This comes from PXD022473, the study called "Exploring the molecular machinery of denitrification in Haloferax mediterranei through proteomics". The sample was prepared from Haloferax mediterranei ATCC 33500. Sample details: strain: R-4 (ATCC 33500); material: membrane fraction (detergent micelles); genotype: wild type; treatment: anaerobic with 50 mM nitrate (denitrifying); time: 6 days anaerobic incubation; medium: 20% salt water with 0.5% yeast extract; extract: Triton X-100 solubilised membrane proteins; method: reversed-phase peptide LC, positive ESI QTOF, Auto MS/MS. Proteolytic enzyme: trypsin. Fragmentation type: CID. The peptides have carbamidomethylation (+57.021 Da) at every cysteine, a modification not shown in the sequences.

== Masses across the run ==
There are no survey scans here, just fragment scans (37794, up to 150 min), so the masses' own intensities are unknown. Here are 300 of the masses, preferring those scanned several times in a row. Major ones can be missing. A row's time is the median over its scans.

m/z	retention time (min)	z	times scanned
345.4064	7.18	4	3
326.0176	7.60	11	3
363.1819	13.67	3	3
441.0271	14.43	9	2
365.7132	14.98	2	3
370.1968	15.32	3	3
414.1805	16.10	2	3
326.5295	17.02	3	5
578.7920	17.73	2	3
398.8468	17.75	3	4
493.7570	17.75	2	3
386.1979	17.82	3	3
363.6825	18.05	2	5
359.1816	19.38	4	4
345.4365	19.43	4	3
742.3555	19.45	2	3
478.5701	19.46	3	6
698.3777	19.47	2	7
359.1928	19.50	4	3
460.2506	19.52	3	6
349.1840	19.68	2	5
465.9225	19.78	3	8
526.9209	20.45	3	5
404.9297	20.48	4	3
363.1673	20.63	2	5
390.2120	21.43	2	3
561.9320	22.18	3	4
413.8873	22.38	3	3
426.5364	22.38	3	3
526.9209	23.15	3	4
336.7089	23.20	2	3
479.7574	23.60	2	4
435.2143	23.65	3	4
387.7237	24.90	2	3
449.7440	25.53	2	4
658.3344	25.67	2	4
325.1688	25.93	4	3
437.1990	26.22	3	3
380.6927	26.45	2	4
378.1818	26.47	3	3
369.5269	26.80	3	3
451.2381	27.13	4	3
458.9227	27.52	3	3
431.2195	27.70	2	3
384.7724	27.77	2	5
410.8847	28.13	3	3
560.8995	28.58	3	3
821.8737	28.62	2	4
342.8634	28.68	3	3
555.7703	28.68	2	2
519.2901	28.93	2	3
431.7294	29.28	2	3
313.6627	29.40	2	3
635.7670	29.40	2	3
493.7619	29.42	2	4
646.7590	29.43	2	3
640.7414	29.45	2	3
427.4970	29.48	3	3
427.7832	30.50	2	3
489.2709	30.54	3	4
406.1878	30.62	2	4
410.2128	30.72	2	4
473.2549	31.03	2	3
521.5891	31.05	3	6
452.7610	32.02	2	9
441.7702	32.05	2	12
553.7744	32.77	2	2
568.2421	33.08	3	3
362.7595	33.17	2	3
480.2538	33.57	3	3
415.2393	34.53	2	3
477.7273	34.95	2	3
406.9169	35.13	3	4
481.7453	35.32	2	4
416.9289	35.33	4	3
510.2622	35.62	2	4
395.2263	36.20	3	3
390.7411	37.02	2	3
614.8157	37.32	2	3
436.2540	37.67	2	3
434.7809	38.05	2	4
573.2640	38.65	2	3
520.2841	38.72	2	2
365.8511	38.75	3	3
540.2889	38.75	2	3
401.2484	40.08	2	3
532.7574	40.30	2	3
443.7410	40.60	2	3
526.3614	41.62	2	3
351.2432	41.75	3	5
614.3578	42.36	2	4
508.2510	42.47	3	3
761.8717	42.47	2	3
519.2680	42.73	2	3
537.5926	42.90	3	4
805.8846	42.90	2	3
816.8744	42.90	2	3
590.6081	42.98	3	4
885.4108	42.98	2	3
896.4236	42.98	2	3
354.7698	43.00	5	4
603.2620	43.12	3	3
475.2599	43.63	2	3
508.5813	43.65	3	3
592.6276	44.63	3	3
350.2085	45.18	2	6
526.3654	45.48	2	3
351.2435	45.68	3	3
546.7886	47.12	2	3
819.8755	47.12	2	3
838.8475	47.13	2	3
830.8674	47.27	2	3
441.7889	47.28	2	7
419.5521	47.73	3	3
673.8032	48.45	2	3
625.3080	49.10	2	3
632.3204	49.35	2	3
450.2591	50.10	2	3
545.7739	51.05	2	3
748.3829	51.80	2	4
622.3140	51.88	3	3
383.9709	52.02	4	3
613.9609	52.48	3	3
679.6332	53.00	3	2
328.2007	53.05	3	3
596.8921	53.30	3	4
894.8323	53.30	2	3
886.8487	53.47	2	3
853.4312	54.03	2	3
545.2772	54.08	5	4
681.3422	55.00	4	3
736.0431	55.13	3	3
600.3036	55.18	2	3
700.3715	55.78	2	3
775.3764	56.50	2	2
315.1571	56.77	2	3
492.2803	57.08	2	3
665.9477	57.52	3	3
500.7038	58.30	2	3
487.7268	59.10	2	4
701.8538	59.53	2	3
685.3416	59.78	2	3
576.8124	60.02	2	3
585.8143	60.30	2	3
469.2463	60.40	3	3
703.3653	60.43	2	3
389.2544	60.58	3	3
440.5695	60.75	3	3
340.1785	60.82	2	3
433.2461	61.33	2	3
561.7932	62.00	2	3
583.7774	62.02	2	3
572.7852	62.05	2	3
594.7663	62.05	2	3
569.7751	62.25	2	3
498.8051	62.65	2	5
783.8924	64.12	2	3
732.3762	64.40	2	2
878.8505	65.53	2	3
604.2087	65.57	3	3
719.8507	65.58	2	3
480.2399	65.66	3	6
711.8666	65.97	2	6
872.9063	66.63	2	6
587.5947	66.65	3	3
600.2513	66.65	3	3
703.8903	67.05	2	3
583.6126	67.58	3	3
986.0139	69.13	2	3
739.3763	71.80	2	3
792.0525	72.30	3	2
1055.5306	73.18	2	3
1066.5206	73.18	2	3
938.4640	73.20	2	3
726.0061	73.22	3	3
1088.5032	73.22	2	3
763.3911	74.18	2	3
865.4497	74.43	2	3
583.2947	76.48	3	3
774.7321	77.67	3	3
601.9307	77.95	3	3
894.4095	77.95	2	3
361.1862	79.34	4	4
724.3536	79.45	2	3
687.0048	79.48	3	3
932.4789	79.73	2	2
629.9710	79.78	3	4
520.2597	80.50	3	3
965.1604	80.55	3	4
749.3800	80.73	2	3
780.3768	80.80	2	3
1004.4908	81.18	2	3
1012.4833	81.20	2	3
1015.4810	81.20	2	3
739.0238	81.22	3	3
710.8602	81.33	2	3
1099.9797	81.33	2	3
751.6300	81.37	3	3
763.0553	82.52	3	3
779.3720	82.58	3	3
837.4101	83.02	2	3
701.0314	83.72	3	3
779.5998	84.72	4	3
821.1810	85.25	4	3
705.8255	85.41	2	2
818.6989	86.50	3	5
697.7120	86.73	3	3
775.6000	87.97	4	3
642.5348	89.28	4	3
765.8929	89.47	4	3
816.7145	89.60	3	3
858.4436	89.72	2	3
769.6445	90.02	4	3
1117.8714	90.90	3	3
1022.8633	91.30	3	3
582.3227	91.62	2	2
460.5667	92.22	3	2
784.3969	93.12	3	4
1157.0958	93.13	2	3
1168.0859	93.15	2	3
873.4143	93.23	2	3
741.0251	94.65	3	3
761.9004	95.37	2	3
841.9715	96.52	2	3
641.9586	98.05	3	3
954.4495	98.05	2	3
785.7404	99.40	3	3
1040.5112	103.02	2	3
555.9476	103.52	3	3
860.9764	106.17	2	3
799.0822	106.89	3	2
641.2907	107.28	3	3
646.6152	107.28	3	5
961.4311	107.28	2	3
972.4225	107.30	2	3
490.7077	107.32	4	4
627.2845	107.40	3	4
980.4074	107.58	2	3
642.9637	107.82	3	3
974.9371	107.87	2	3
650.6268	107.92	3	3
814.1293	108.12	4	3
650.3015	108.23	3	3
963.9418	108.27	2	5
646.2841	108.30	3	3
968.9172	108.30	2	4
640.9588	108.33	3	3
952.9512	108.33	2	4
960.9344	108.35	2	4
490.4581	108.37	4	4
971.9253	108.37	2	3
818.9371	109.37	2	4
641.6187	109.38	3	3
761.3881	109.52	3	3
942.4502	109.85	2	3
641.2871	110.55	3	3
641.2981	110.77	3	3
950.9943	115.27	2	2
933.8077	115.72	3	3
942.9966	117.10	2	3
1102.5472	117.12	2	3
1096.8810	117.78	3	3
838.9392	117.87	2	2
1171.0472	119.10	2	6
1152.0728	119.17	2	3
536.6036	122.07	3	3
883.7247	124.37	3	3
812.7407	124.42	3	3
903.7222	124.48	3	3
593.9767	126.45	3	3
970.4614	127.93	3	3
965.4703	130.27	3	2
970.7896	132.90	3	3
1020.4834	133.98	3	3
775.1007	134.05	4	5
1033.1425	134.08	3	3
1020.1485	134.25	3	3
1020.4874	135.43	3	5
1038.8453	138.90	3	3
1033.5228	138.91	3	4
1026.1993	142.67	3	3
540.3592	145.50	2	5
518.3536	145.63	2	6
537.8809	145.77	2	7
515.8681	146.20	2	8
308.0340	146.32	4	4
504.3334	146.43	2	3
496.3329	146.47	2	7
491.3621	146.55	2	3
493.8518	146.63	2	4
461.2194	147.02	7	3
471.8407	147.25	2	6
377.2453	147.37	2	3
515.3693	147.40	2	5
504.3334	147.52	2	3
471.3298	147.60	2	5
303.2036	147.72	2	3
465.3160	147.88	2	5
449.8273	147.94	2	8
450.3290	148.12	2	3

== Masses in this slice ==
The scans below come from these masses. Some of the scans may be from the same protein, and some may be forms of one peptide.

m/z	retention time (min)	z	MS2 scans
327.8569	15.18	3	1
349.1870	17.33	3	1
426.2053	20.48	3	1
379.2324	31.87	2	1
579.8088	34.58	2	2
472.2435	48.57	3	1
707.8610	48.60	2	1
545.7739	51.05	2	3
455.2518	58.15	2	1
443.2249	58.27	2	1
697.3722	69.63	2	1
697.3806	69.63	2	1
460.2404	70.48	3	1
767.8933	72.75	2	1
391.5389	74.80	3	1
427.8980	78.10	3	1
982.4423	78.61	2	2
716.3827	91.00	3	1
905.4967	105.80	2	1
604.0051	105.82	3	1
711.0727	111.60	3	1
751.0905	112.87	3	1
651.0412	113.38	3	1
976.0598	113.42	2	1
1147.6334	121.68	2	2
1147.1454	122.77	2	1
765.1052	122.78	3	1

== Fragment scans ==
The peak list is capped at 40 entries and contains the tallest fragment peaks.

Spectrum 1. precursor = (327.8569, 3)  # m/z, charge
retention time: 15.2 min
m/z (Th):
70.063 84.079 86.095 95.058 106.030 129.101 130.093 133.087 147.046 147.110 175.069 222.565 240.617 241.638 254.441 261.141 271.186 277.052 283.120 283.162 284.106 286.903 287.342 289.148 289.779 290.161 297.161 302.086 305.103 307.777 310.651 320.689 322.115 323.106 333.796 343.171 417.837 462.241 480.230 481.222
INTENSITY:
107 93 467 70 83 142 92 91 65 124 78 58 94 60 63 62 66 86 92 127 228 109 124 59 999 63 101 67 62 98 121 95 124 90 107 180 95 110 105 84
Annotated peaks:
- y1 +K, 147.110
- b3 +RAD, 343.171
- b4 +H, 480.230
- b4^2+, 240.617
- b5^2+ +L, 297.161
- y1-18, 129.101
- imm. K-17, 84.079
- imm. L/I, 86.095
First choice: RADHLLEK
Estimated probability: 95%
Protein: Uncharacterized protein (HFX_1292, I3R444)

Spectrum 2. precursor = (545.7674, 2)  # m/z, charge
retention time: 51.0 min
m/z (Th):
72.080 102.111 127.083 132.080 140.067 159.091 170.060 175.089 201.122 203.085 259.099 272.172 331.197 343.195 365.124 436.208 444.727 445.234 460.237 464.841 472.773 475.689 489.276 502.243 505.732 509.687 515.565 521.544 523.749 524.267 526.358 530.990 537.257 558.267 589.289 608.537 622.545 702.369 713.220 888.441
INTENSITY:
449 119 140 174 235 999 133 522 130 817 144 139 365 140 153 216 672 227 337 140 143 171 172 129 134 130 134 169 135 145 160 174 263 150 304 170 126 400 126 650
Annotated peaks:
- y3 +PSK, 331.197
- y4 +E, 460.237
- y5 +E, 589.289
- y6 +I, 702.369
- y7 +W, 888.441
- y7^2+, 444.727
- b2 +AM, 203.085
- b4 +WI, 502.243
- y7-17^2+, 436.208
- a2, 175.089
- p-17^2+, 537.257
- imm. W, 159.091
First choice: AMWIEEPSK
Estimated probability: 99%
Protein: NADH dehydrogenase, subunit N (Ubiquinone) (nuoN, I3R394)

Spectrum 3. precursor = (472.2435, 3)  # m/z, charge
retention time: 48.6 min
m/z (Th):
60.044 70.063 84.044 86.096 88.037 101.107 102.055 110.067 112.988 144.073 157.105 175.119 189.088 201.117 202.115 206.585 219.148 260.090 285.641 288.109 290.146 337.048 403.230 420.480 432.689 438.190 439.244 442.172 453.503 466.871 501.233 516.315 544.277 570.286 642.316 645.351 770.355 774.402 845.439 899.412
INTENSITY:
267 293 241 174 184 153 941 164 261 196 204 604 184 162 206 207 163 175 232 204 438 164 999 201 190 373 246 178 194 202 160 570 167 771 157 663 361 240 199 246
Annotated peaks:
- y1 +R, 175.119
- y2 +D, 290.146
- y3 +L, 403.230
- y3^2+, 202.115
- y4 +I, 516.315
- y5 +E, 645.351
- y6 +E, 774.402
- y7 +A, 845.439
- b4, 439.244
- b5 +M, 570.286
- b5^2+, 285.641
- b7 +AE, 770.355
- b8 +E, 899.412
- imm. P, 70.063
- imm. E-18, 84.044
- imm. L/I, 86.096
- imm. E, 102.055
First choice: GRPQMAEEILDR
Estimated probability: 99%
Protein: Uncharacterized protein (HFX_1292, I3R444)

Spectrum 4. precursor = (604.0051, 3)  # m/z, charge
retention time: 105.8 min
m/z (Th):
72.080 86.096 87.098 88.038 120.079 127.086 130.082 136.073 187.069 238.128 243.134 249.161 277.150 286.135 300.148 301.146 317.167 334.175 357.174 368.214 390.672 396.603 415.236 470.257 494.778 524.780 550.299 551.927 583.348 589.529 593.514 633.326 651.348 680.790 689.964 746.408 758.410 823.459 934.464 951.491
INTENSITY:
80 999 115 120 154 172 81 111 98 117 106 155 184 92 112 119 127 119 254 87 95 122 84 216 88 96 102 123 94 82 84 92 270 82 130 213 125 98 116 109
Annotated peaks:
- y4, 550.299
- y5 +T, 651.348
- y7 +EK(+43.01), 951.491
- b3 +IYG, 334.175
- b6 +LDA, 633.326
- b7 +I, 746.408
- y7-17, 934.464
- y13-18^2+, 758.410
- a2, 249.161
- int. IE, 243.134
- int. GLDA, 357.174
- imm. V, 72.080
- imm. L/I, 86.096
- imm. D, 88.038
- imm. F, 120.079
- imm. L/I 13C, 87.098
First choice: IYGLDAIIEK(+43.01)TEFVR
Estimated probability: 90%
Protein: DoxX family membrane protein (HFX_0721, I3R2I4)

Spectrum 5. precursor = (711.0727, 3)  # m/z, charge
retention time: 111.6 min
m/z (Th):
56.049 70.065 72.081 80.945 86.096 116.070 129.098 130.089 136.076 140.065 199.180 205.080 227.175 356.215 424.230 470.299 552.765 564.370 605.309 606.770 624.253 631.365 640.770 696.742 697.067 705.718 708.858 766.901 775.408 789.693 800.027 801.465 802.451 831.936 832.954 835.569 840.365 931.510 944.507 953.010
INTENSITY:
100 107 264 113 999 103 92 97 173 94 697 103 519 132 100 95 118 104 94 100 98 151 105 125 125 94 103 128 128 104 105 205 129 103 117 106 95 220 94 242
Annotated peaks:
- y5, 631.365
- y7 +GL, 801.465
- y13^2+, 775.408
- y14^2+ +L, 831.936
- y16^2+ +EL, 953.010
- b2 +IL, 227.175
- b3 +E, 356.215
- y1-17, 130.089
- y13-17^2+, 766.901
- y16-17^2+, 944.507
- b5-18, 564.370
- a2, 199.180
- imm. V, 72.081
- imm. L/I, 86.096
- imm. Y, 136.076
First choice: ILELLK(+43.01)EYDAVGLFHLSK
Estimated probability: 35%
Runners-up: another sequence or form, probability 65%
Protein: ATPase involved in flagella biogenesis (HFX_0016, I3R0K0), if the peptide is right

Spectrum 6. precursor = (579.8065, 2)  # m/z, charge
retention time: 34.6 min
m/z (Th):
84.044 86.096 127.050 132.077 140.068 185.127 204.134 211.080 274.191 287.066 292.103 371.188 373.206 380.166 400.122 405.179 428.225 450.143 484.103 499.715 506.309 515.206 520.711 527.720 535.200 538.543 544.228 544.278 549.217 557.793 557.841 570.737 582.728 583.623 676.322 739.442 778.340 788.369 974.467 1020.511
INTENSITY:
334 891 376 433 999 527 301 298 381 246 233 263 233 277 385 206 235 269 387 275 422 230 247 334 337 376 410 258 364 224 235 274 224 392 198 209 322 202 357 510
Annotated peaks:
- y3 +PEK, 373.206
- y10, 974.467
- y11^2+ +I, 544.278
- b2 +AI, 185.127
- b4 +AD, 371.188
- imm. E-18, 84.044
- imm. L/I, 86.096
First choice: AIADLGTGSPEK
Estimated probability: 90%
Protein: Lrp/AsnC family transcription regulator (lrp, I3R5U8)

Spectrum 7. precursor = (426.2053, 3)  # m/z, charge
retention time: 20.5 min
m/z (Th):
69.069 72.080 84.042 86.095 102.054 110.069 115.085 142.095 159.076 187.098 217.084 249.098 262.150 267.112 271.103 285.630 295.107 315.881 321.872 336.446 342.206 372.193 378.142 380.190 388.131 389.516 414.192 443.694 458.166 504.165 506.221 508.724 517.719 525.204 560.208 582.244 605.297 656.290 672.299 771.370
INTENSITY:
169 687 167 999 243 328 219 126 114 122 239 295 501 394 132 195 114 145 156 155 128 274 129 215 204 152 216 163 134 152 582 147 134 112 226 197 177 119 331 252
Annotated peaks:
- y2 +SR, 262.150
- y4 +DE, 506.221
- y5 +V, 605.297
- y9^2+, 582.244
- b3 +IEH, 380.190
- b5 +YE, 672.299
- b6 +V, 771.370
- b7^2+ +D, 443.694
- y3-18^2+, 187.098
- y8-18^2+, 508.724
- imm. V, 72.080
- imm. L/I, 86.095
- imm. E, 102.054
- imm. H, 110.069
First choice: IEHYEVDESR
Estimated probability: 90%
Protein: ATPase involved in flagella biogenesis (HFX_0016, I3R0K0)

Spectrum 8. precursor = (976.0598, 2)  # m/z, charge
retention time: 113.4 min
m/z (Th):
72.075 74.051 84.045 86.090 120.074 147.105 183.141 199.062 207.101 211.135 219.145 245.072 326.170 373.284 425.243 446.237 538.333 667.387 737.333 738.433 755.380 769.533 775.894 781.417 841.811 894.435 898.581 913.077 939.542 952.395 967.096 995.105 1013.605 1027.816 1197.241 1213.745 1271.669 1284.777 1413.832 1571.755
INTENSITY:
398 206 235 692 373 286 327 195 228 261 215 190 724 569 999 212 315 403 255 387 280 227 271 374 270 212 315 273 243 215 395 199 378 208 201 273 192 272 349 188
Annotated peaks:
- y3 +LLK, 373.284
- y7, 769.533
- y8 +E, 898.581
- y9 +D, 1013.605
- y12 +ASL, 1284.777
- b3 +PLD, 326.170
- b4 +V, 425.243
- b5 +L, 538.333
- b6 +E, 667.387
- imm. E-18, 84.045
First choice: PLDVLEASLDEPVTVLLK
Estimated probability: 80%
Runners-up: another sequence or form, probability 20%
Protein: Like-Sm ribonucleoprotein core (lsm1, I3R850), if the peptide is right

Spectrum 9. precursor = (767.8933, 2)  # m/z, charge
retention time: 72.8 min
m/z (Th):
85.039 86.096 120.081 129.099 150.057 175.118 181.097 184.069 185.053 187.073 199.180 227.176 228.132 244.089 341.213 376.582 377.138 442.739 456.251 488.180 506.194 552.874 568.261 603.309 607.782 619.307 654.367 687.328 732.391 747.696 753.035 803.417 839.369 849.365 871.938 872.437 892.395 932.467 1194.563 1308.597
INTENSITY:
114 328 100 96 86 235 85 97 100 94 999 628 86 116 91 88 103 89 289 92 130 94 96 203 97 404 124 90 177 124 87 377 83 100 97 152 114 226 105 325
Annotated peaks:
- y1 +R, 175.118
- y5, 619.307
- y6 +I, 732.391
- y7 +A, 803.417
- y8 +E, 932.467
- y10 +DF, 1194.563
- y11 +N, 1308.597
- b2 +LI, 227.176
- b3 +N, 341.213
- b4 +D, 456.251
- b5 +F, 603.309
- a2, 199.180
- int. IN, 228.132
- imm. L/I, 86.096
- imm. F, 120.081
First choice: LINDFEAISEVER
Estimated probability: 99%
Protein: Lrp/AsnC family transcription regulator (lrp, I3R5U8)

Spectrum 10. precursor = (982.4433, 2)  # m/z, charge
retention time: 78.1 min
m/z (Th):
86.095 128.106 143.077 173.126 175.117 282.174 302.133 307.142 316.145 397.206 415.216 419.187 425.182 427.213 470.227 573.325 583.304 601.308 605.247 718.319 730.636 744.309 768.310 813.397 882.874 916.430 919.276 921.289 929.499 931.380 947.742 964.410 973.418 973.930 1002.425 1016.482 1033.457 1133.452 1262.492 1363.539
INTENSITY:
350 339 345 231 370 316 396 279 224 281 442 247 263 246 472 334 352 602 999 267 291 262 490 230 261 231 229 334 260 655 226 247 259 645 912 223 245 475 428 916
Annotated peaks:
- y1 +R, 175.117
- y3 +ED, 419.187
- y5 +AD, 605.247
- y6 +Y, 768.310
- y7 +Y, 931.380
- y8 +A, 1002.425
- y9 +M, 1133.452
- y10 +E, 1262.492
- y11 +T, 1363.539
- b4, 415.216
- b6 +SV, 601.308
- b3-18, 282.174
- b4-18, 397.206
- b6-18, 583.304
- b8-18, 813.397
- a2, 173.126
- a6, 573.325
- p-18^2+, 973.418
- p-17^2+, 973.930
- int. SVD, 302.133
- imm. L/I, 86.095
First choice: LSVDSVTEMAYYADEDR
Estimated probability: 99%
Protein: ATPase involved in flagella biogenesis (HFX_0016, I3R0K0)

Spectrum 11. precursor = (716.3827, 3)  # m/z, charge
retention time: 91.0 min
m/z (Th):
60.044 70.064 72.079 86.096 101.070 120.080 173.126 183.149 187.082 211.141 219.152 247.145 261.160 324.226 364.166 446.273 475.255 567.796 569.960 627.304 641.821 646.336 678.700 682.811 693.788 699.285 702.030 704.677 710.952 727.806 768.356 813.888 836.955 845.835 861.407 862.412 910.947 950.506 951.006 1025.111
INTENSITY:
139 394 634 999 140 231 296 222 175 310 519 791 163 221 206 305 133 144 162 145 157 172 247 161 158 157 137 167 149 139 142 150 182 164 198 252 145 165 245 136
Annotated peaks: none
First choice: unassigned

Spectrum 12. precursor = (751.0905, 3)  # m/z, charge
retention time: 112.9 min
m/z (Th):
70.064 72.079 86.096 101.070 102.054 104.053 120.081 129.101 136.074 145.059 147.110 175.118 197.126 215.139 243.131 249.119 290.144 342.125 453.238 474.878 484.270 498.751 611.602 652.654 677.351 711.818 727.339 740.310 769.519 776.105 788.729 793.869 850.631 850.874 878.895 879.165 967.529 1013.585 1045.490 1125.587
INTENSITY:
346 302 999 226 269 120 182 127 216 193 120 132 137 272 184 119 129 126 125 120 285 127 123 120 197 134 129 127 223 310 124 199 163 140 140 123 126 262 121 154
Annotated peaks:
- y1 +K, 147.110
- y7, 769.519
- y9 +DE, 1013.585
- b2 +SG, 145.059
- b9, 967.529
- b9^2+, 484.270
- b11 +AS, 1125.587
- b13^2+ +LD, 677.351
- y1-18, 129.101
- int. LE-28, 215.139
- int. LE, 243.131
- imm. P, 70.064
- imm. V, 72.079
- imm. L/I, 86.096
- imm. E, 102.054
First choice: SGRPLDVLEASLDEPVTVLLK
Estimated probability: 90%
Protein: Like-Sm ribonucleoprotein core (lsm1, I3R850)

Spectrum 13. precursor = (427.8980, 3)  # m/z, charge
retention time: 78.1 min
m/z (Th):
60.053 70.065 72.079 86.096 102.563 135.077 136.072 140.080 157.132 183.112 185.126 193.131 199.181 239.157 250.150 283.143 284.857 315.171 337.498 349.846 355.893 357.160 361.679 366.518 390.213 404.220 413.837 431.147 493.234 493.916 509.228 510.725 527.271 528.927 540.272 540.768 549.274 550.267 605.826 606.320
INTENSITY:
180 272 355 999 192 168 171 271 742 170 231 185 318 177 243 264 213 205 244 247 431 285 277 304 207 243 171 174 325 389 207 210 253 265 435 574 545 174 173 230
Annotated peaks: none
First choice: not identified

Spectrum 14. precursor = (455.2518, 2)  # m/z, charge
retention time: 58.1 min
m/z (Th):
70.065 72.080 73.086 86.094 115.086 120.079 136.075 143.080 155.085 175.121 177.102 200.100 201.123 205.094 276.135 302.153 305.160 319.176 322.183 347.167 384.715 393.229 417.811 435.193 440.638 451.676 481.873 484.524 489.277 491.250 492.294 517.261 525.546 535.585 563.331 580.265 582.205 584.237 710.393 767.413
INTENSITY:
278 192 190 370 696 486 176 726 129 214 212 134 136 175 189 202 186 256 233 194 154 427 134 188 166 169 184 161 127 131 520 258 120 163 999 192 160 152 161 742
Annotated peaks:
- y1 +R, 175.121
- y2 +F, 322.183
- y3 +A, 393.229
- y4 +V, 492.294
- y5 +A, 563.331
- y6 +F, 710.393
- y7 +G, 767.413
- b2 +AA, 143.080
- b3 +G, 200.100
- b4 +F, 347.167
- y2-17, 305.160
- a2, 115.086
- a4, 319.176
- int. GF-28, 177.102
- int. GF, 205.094
- imm. V, 72.080
- imm. F, 120.079
First choice: AAGFAVAFR
Estimated probability: 99%
Protein: NADH dehydrogenase, subunit N (Ubiquinone) (nuoN, I3R394)

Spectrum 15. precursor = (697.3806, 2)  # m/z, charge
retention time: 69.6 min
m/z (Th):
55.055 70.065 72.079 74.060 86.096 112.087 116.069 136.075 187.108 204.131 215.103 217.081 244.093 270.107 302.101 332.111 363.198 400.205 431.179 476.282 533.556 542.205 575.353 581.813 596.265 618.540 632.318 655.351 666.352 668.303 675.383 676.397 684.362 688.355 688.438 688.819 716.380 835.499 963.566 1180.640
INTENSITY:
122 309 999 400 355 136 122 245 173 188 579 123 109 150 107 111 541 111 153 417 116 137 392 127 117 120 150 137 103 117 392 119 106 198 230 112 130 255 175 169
Annotated peaks:
- y3 +STR, 363.198
- y4 +I, 476.282
- y5 +V, 575.353
- y6 +L, 688.438
- y7 +F, 835.499
- y8 +Q, 963.566
- b2 +VD, 215.103
- b4 +TD, 431.179
- y10-17^2+, 581.813
- b5-17, 542.205
- a2, 187.108
- p-18^2+, 688.355
- int. DT, 217.081
- int. DQ, 244.093
- int. DTD, 332.111
- imm. V, 72.079
- imm. T, 74.060
- imm. L/I, 86.096
- imm. R-17, 112.087
First choice: VDTDQFLVISTR
Estimated probability: 90%
Protein: ATPase involved in flagella biogenesis (HFX_0016, I3R0K0)

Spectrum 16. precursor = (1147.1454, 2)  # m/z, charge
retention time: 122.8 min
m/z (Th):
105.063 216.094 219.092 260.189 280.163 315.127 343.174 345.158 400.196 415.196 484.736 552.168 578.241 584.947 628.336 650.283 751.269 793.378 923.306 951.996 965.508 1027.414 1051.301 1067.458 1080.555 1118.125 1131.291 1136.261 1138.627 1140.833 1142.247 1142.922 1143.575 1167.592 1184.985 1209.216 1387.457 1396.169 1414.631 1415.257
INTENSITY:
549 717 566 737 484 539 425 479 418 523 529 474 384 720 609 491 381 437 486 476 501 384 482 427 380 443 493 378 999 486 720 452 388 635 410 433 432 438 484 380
Annotated peaks:
- p-17^2+, 1138.627
First choice: SGRPLDVLEASLDEPVTVLLK(+42.01)
Estimated probability: 45%
Runners-up: (+42.01)-SGRPLDVLEASLDEPVTVLLK, probability 15%; another sequence or form, probability 40%
Too few site-determining ions to place the modification firmly.
Protein: Like-Sm ribonucleoprotein core (lsm1, I3R850), if the peptide is right

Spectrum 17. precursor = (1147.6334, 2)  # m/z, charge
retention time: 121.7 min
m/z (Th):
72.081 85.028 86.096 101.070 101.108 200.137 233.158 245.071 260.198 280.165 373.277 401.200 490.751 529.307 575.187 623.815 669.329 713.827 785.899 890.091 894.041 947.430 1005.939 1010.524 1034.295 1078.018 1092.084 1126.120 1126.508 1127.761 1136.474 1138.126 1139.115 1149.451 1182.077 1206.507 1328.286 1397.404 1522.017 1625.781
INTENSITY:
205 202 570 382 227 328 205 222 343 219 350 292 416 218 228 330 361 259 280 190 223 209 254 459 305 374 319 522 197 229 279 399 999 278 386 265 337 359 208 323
Annotated peaks: none
First choice: unknown

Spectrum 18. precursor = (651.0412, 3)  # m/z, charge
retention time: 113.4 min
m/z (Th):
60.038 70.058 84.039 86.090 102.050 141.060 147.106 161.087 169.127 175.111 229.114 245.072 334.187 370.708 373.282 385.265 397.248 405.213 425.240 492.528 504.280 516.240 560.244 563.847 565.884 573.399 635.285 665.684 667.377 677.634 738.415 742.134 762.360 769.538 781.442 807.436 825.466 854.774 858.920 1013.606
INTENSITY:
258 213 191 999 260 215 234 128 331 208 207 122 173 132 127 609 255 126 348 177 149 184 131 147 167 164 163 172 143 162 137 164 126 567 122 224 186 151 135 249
Annotated peaks:
- y3 +LLK, 373.282
- y5 +TV, 573.399
- y7 +PV, 769.538
- y7^2+, 385.265
- y9 +DE, 1013.606
- y10^2+ +L, 563.847
- b4, 425.240
- b6 +LE, 667.377
- b7 +A, 738.415
- b8-18, 807.436
- a4, 397.248
First choice: PLDVLEASLDEPVTVLLK
Estimated probability: 90%
Protein: Like-Sm ribonucleoprotein core (lsm1, I3R850)

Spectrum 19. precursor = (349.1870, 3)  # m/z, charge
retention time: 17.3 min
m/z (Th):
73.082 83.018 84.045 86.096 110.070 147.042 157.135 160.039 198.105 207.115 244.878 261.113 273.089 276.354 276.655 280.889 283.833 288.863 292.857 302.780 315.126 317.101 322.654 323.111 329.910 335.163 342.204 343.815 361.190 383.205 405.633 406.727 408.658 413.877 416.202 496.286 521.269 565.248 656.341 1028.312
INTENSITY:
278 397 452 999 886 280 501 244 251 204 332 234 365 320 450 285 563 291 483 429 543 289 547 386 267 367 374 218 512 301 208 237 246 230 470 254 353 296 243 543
Annotated peaks: none
First choice: unassigned

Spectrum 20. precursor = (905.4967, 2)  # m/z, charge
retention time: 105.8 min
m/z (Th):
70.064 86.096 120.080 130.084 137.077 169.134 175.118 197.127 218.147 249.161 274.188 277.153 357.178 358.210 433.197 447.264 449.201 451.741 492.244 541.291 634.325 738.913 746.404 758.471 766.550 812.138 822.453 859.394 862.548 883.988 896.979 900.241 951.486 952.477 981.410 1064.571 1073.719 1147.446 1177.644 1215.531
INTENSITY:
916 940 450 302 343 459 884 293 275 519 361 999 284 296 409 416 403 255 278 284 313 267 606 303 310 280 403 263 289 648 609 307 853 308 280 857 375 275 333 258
Annotated peaks:
- y1 +R, 175.118
- y2 +V, 274.188
- y6, 822.453
- y7 +E, 951.486
- y8 +I, 1064.571
- y9 +I, 1177.644
- y12^2+ +LDA, 738.913
- b2 +IY, 277.153
- b4 +GL, 447.264
- b7 +DAI, 746.404
- y5-17, 634.325
- a2, 249.161
- p-17^2+, 896.979
- int. GLDA, 357.178
- int. YGLD, 449.201
- imm. L/I, 86.096
- imm. F, 120.080
First choice: IYGLDAIIEK(+43.01)TEFVR
Estimated probability: 85%
Runners-up: another sequence or form, probability 15%
Protein: DoxX family membrane protein (HFX_0721, I3R2I4)

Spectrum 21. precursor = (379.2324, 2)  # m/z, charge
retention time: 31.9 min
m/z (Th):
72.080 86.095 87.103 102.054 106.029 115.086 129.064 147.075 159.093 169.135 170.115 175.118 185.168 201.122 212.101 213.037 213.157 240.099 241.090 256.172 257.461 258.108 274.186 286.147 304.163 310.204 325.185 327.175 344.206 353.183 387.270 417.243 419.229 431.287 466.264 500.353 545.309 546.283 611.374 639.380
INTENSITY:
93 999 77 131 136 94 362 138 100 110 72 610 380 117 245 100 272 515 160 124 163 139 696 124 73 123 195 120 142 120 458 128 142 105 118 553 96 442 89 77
Annotated peaks: none
First choice: not identified

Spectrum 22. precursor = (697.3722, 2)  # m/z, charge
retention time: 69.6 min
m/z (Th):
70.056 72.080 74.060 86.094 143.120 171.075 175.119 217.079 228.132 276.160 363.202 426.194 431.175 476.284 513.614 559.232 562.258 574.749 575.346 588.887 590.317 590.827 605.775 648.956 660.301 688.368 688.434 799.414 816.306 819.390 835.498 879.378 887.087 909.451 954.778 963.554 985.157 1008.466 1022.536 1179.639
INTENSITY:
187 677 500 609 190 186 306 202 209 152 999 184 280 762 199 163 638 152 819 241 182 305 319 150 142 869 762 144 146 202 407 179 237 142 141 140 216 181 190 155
Same precursor as scan 15 and at about the same time. Shared peaks include scan 15's b4, y3, y4, y5, y6, y7 and y8.
Annotated peaks:
- y1 +R, 175.119
- y3 +ST, 363.202
- y4 +I, 476.284
- y5 +V, 575.346
- y6 +L, 688.434
- y7 +F, 835.498
- y8 +Q, 963.554
- y10 +TD, 1179.639
- y10^2+, 590.317
- b4, 431.175
- b5 +Q, 559.232
- b7 +FL, 819.390
- p-18^2+, 688.368
- imm. V, 72.080
- imm. T, 74.060
- imm. L/I, 86.094
First choice: VDTDQFLVISTR
Estimated probability: 99%
Protein: ATPase involved in flagella biogenesis (HFX_0016, I3R0K0)

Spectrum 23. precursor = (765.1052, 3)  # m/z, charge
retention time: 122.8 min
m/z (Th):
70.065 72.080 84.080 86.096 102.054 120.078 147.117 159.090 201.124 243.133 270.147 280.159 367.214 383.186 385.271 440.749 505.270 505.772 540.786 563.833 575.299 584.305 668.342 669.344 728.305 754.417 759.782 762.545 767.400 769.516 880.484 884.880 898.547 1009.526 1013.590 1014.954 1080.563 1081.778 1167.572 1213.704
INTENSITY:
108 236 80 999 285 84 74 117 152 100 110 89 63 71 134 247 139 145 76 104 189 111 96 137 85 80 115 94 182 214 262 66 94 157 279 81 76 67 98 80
Annotated peaks:
- y7, 769.516
- y8 +E, 898.547
- y9 +D, 1013.590
- y10^2+ +L, 563.833
- y11 +S, 1213.704
- b6, 668.342
- b7 +V, 767.400
- b8 +L, 880.484
- b8^2+, 440.749
- b9 +E, 1009.526
- b9^2+, 505.270
- b10 +A, 1080.563
- b10^2+, 540.786
- b11^2+ +S, 584.305
- b11-18^2+, 575.299
- a1, 102.054
- int. SL, 201.124
- int. LE, 243.133
- imm. P, 70.065
- imm. V, 72.080
- imm. K-17, 84.080
- imm. L/I, 86.096
- b9^2+ 13C, 505.772
First choice: (+42.01)-SGRPLDVLEASLDEPVTVLLK
Estimated probability: 90%
Protein: Like-Sm ribonucleoprotein core (lsm1, I3R850)

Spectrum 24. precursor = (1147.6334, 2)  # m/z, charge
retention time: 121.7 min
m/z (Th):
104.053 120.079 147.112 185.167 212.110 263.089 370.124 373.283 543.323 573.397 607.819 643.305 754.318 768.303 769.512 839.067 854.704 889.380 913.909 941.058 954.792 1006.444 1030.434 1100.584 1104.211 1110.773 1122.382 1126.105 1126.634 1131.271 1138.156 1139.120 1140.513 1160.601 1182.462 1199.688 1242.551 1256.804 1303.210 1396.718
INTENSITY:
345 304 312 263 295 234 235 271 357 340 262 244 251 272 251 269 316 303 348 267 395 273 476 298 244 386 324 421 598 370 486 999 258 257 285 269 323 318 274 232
Annotated peaks: none
First choice: none found

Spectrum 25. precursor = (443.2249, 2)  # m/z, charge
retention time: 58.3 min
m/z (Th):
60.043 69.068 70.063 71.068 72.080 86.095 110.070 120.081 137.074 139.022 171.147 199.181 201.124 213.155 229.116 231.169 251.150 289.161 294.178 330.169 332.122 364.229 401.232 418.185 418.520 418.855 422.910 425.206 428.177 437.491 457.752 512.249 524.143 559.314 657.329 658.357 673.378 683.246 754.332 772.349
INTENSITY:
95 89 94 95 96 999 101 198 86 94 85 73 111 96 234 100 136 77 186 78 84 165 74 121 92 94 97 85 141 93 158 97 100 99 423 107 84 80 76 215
Annotated peaks:
- y2 +FK, 294.178
- y5 +TDF, 657.329
- y6 +D, 772.349
- b2 +ID, 229.116
- b3 +T, 330.169
- y6-18, 754.332
- a2, 201.124
- imm. L/I, 86.095
- imm. F, 120.081
First choice: IDTDFFK
Estimated probability: 95%
Protein: ATPase involved in flagella biogenesis (HFX_0016, I3R0K0)

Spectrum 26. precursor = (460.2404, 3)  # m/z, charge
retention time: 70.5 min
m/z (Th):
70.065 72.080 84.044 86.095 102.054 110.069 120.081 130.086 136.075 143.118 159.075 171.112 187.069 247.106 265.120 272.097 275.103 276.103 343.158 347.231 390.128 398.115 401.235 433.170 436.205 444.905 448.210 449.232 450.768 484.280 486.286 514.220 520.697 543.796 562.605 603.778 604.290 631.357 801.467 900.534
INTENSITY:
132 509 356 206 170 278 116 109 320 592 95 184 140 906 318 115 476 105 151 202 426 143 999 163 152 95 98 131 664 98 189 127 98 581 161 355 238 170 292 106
Annotated peaks:
- y3 +LSK, 347.231
- y4 +H, 484.280
- y5 +F, 631.357
- y7 +GL, 801.467
- y7^2+, 401.235
- y8 +V, 900.534
- y8^2+, 450.768
- y9^2+ +A, 486.286
- y10^2+ +D, 543.796
- y1-17, 130.086
- b2-18, 275.103
- b3-18, 390.128
- a1, 102.054
- a2, 265.120
- int. AV-28, 143.118
- int. AV, 171.112
- imm. V, 72.080
- imm. E-18, 84.044
- imm. L/I, 86.095
- imm. H, 110.069
- imm. F, 120.081
- imm. Y, 136.075
First choice: EYDAVGLFHLSK
Estimated probability: 99%
Protein: ATPase involved in flagella biogenesis (HFX_0016, I3R0K0)

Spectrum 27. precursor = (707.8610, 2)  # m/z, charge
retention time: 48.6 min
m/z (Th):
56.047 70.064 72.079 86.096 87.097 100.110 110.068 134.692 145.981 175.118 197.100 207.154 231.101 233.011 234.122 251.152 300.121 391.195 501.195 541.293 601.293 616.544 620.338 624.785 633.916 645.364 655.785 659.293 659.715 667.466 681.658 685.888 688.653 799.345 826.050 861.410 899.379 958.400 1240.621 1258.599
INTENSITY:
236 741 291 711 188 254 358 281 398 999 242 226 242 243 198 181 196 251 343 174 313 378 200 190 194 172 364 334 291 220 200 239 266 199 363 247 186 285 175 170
Annotated peaks:
- y1 +R, 175.118
- y5, 645.364
- y10^2+, 601.293
- b11, 1240.621
- b2-17, 197.100
- imm. P, 70.064
- imm. L/I, 86.096
First choice: GRPQMAEEILDR
Estimated probability: 90%
Protein: Uncharacterized protein (HFX_1292, I3R444)

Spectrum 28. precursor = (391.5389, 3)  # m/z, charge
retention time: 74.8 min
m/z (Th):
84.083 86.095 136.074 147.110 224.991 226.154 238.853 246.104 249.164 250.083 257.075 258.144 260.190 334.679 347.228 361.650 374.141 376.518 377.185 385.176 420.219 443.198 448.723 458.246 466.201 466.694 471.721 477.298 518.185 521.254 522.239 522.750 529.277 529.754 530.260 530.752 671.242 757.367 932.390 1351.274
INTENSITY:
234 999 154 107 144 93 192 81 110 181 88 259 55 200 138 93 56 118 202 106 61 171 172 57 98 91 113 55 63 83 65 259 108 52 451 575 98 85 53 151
Annotated peaks:
- y7^2+, 420.219
- y8^2+ +G, 448.723
- y9^2+ +Y, 530.260
- y2-18, 258.144
- y9-18^2+, 521.254
- a2, 249.164
- imm. L/I, 86.095
- imm. Y, 136.074
First choice: IYGLDAIIEK and a potassium ion in place of a proton (+37.956 Da), position not fixed by the fragments
Estimated probability: 35%
Runners-up: another sequence or form, probability 65%
Protein: DoxX family membrane protein (HFX_0721, I3R2I4), if the peptide is right

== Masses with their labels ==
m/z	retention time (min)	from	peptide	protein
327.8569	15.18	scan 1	RADHLLEK	Uncharacterized protein (I3R444)
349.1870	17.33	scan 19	no label	-
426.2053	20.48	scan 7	IEHYEVDESR	ATPase involved in flagella biogenesis (I3R0K0)
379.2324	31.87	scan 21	no label	-
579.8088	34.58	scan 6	AIADLGTGSPEK	lrp
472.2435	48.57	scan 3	GRPQMAEEILDR	Uncharacterized protein (I3R444)
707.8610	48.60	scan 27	GRPQMAEEILDR	Uncharacterized protein (I3R444)
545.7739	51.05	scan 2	AMWIEEPSK	nuoN
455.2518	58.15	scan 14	AAGFAVAFR	nuoN
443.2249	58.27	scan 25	IDTDFFK	ATPase involved in flagella biogenesis (I3R0K0)
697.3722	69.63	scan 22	VDTDQFLVISTR	ATPase involved in flagella biogenesis (I3R0K0)
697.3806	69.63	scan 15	VDTDQFLVISTR	ATPase involved in flagella biogenesis (I3R0K0)
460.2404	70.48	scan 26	EYDAVGLFHLSK	ATPase involved in flagella biogenesis (I3R0K0)
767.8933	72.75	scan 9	LINDFEAISEVER	lrp
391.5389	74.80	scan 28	IYGLDAIIEK + a potassium ion in place of a proton (+37.956 Da) (site open) (only a guess)	DoxX family membrane protein (I3R2I4), if the peptide is right
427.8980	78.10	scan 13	no label	-
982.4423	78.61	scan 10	LSVDSVTEMAYYADEDR	ATPase involved in flagella biogenesis (I3R0K0)
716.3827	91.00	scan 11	no label	-
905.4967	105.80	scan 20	IYGLDAIIEK(+43.01)TEFVR	DoxX family membrane protein (I3R2I4)
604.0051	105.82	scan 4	IYGLDAIIEK(+43.01)TEFVR	DoxX family membrane protein (I3R2I4)
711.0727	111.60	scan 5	ILELLK(+43.01)EYDAVGLFHLSK (only a guess)	ATPase involved in flagella biogenesis (I3R0K0), if the peptide is right
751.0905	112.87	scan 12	SGRPLDVLEASLDEPVTVLLK	lsm1
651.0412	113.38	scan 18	PLDVLEASLDEPVTVLLK	lsm1
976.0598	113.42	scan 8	PLDVLEASLDEPVTVLLK (uncertain)	lsm1, if the peptide is right
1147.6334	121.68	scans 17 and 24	no label	-
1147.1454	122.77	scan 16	SGRPLDVLEASLDEPVTVLLK(+42.01) (only a guess)	lsm1, if the peptide is right
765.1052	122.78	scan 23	(+42.01)-SGRPLDVLEASLDEPVTVLLK	lsm1

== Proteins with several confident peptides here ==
- Scans 1, 3 and 27: 2 peptides of Uncharacterized protein (HFX_1292, I3R444). These scans cover residues 43-50 and 135-146 of its 173 residues.
- Scans 2 and 14: 2 peptides of NADH dehydrogenase, subunit N (Ubiquinone) (nuoN, I3R394). These scans cover residues 261-269 and 454-462 of its 506 residues.
- Scans 6 and 9: 2 peptides of Lrp/AsnC family transcription regulator (lrp, I3R5U8). These scans cover residues 11-22 and 117-129 of its 162 residues.
- Scans 7, 10, 15, 22, 25 and 26: 5 peptides of ATPase involved in flagella biogenesis (HFX_0016, I3R0K0). These scans cover residues 33-51, 61-70, 120-136 and 150-161 of its 192 residues. Scan 5 may belong here too.
- Scans 12, 18 and 23: 2 peptides of Like-Sm ribonucleoprotein core (lsm1, I3R850). These scans cover residues 2-22 of its 76 residues. Scans 8 and 16 may belong here too.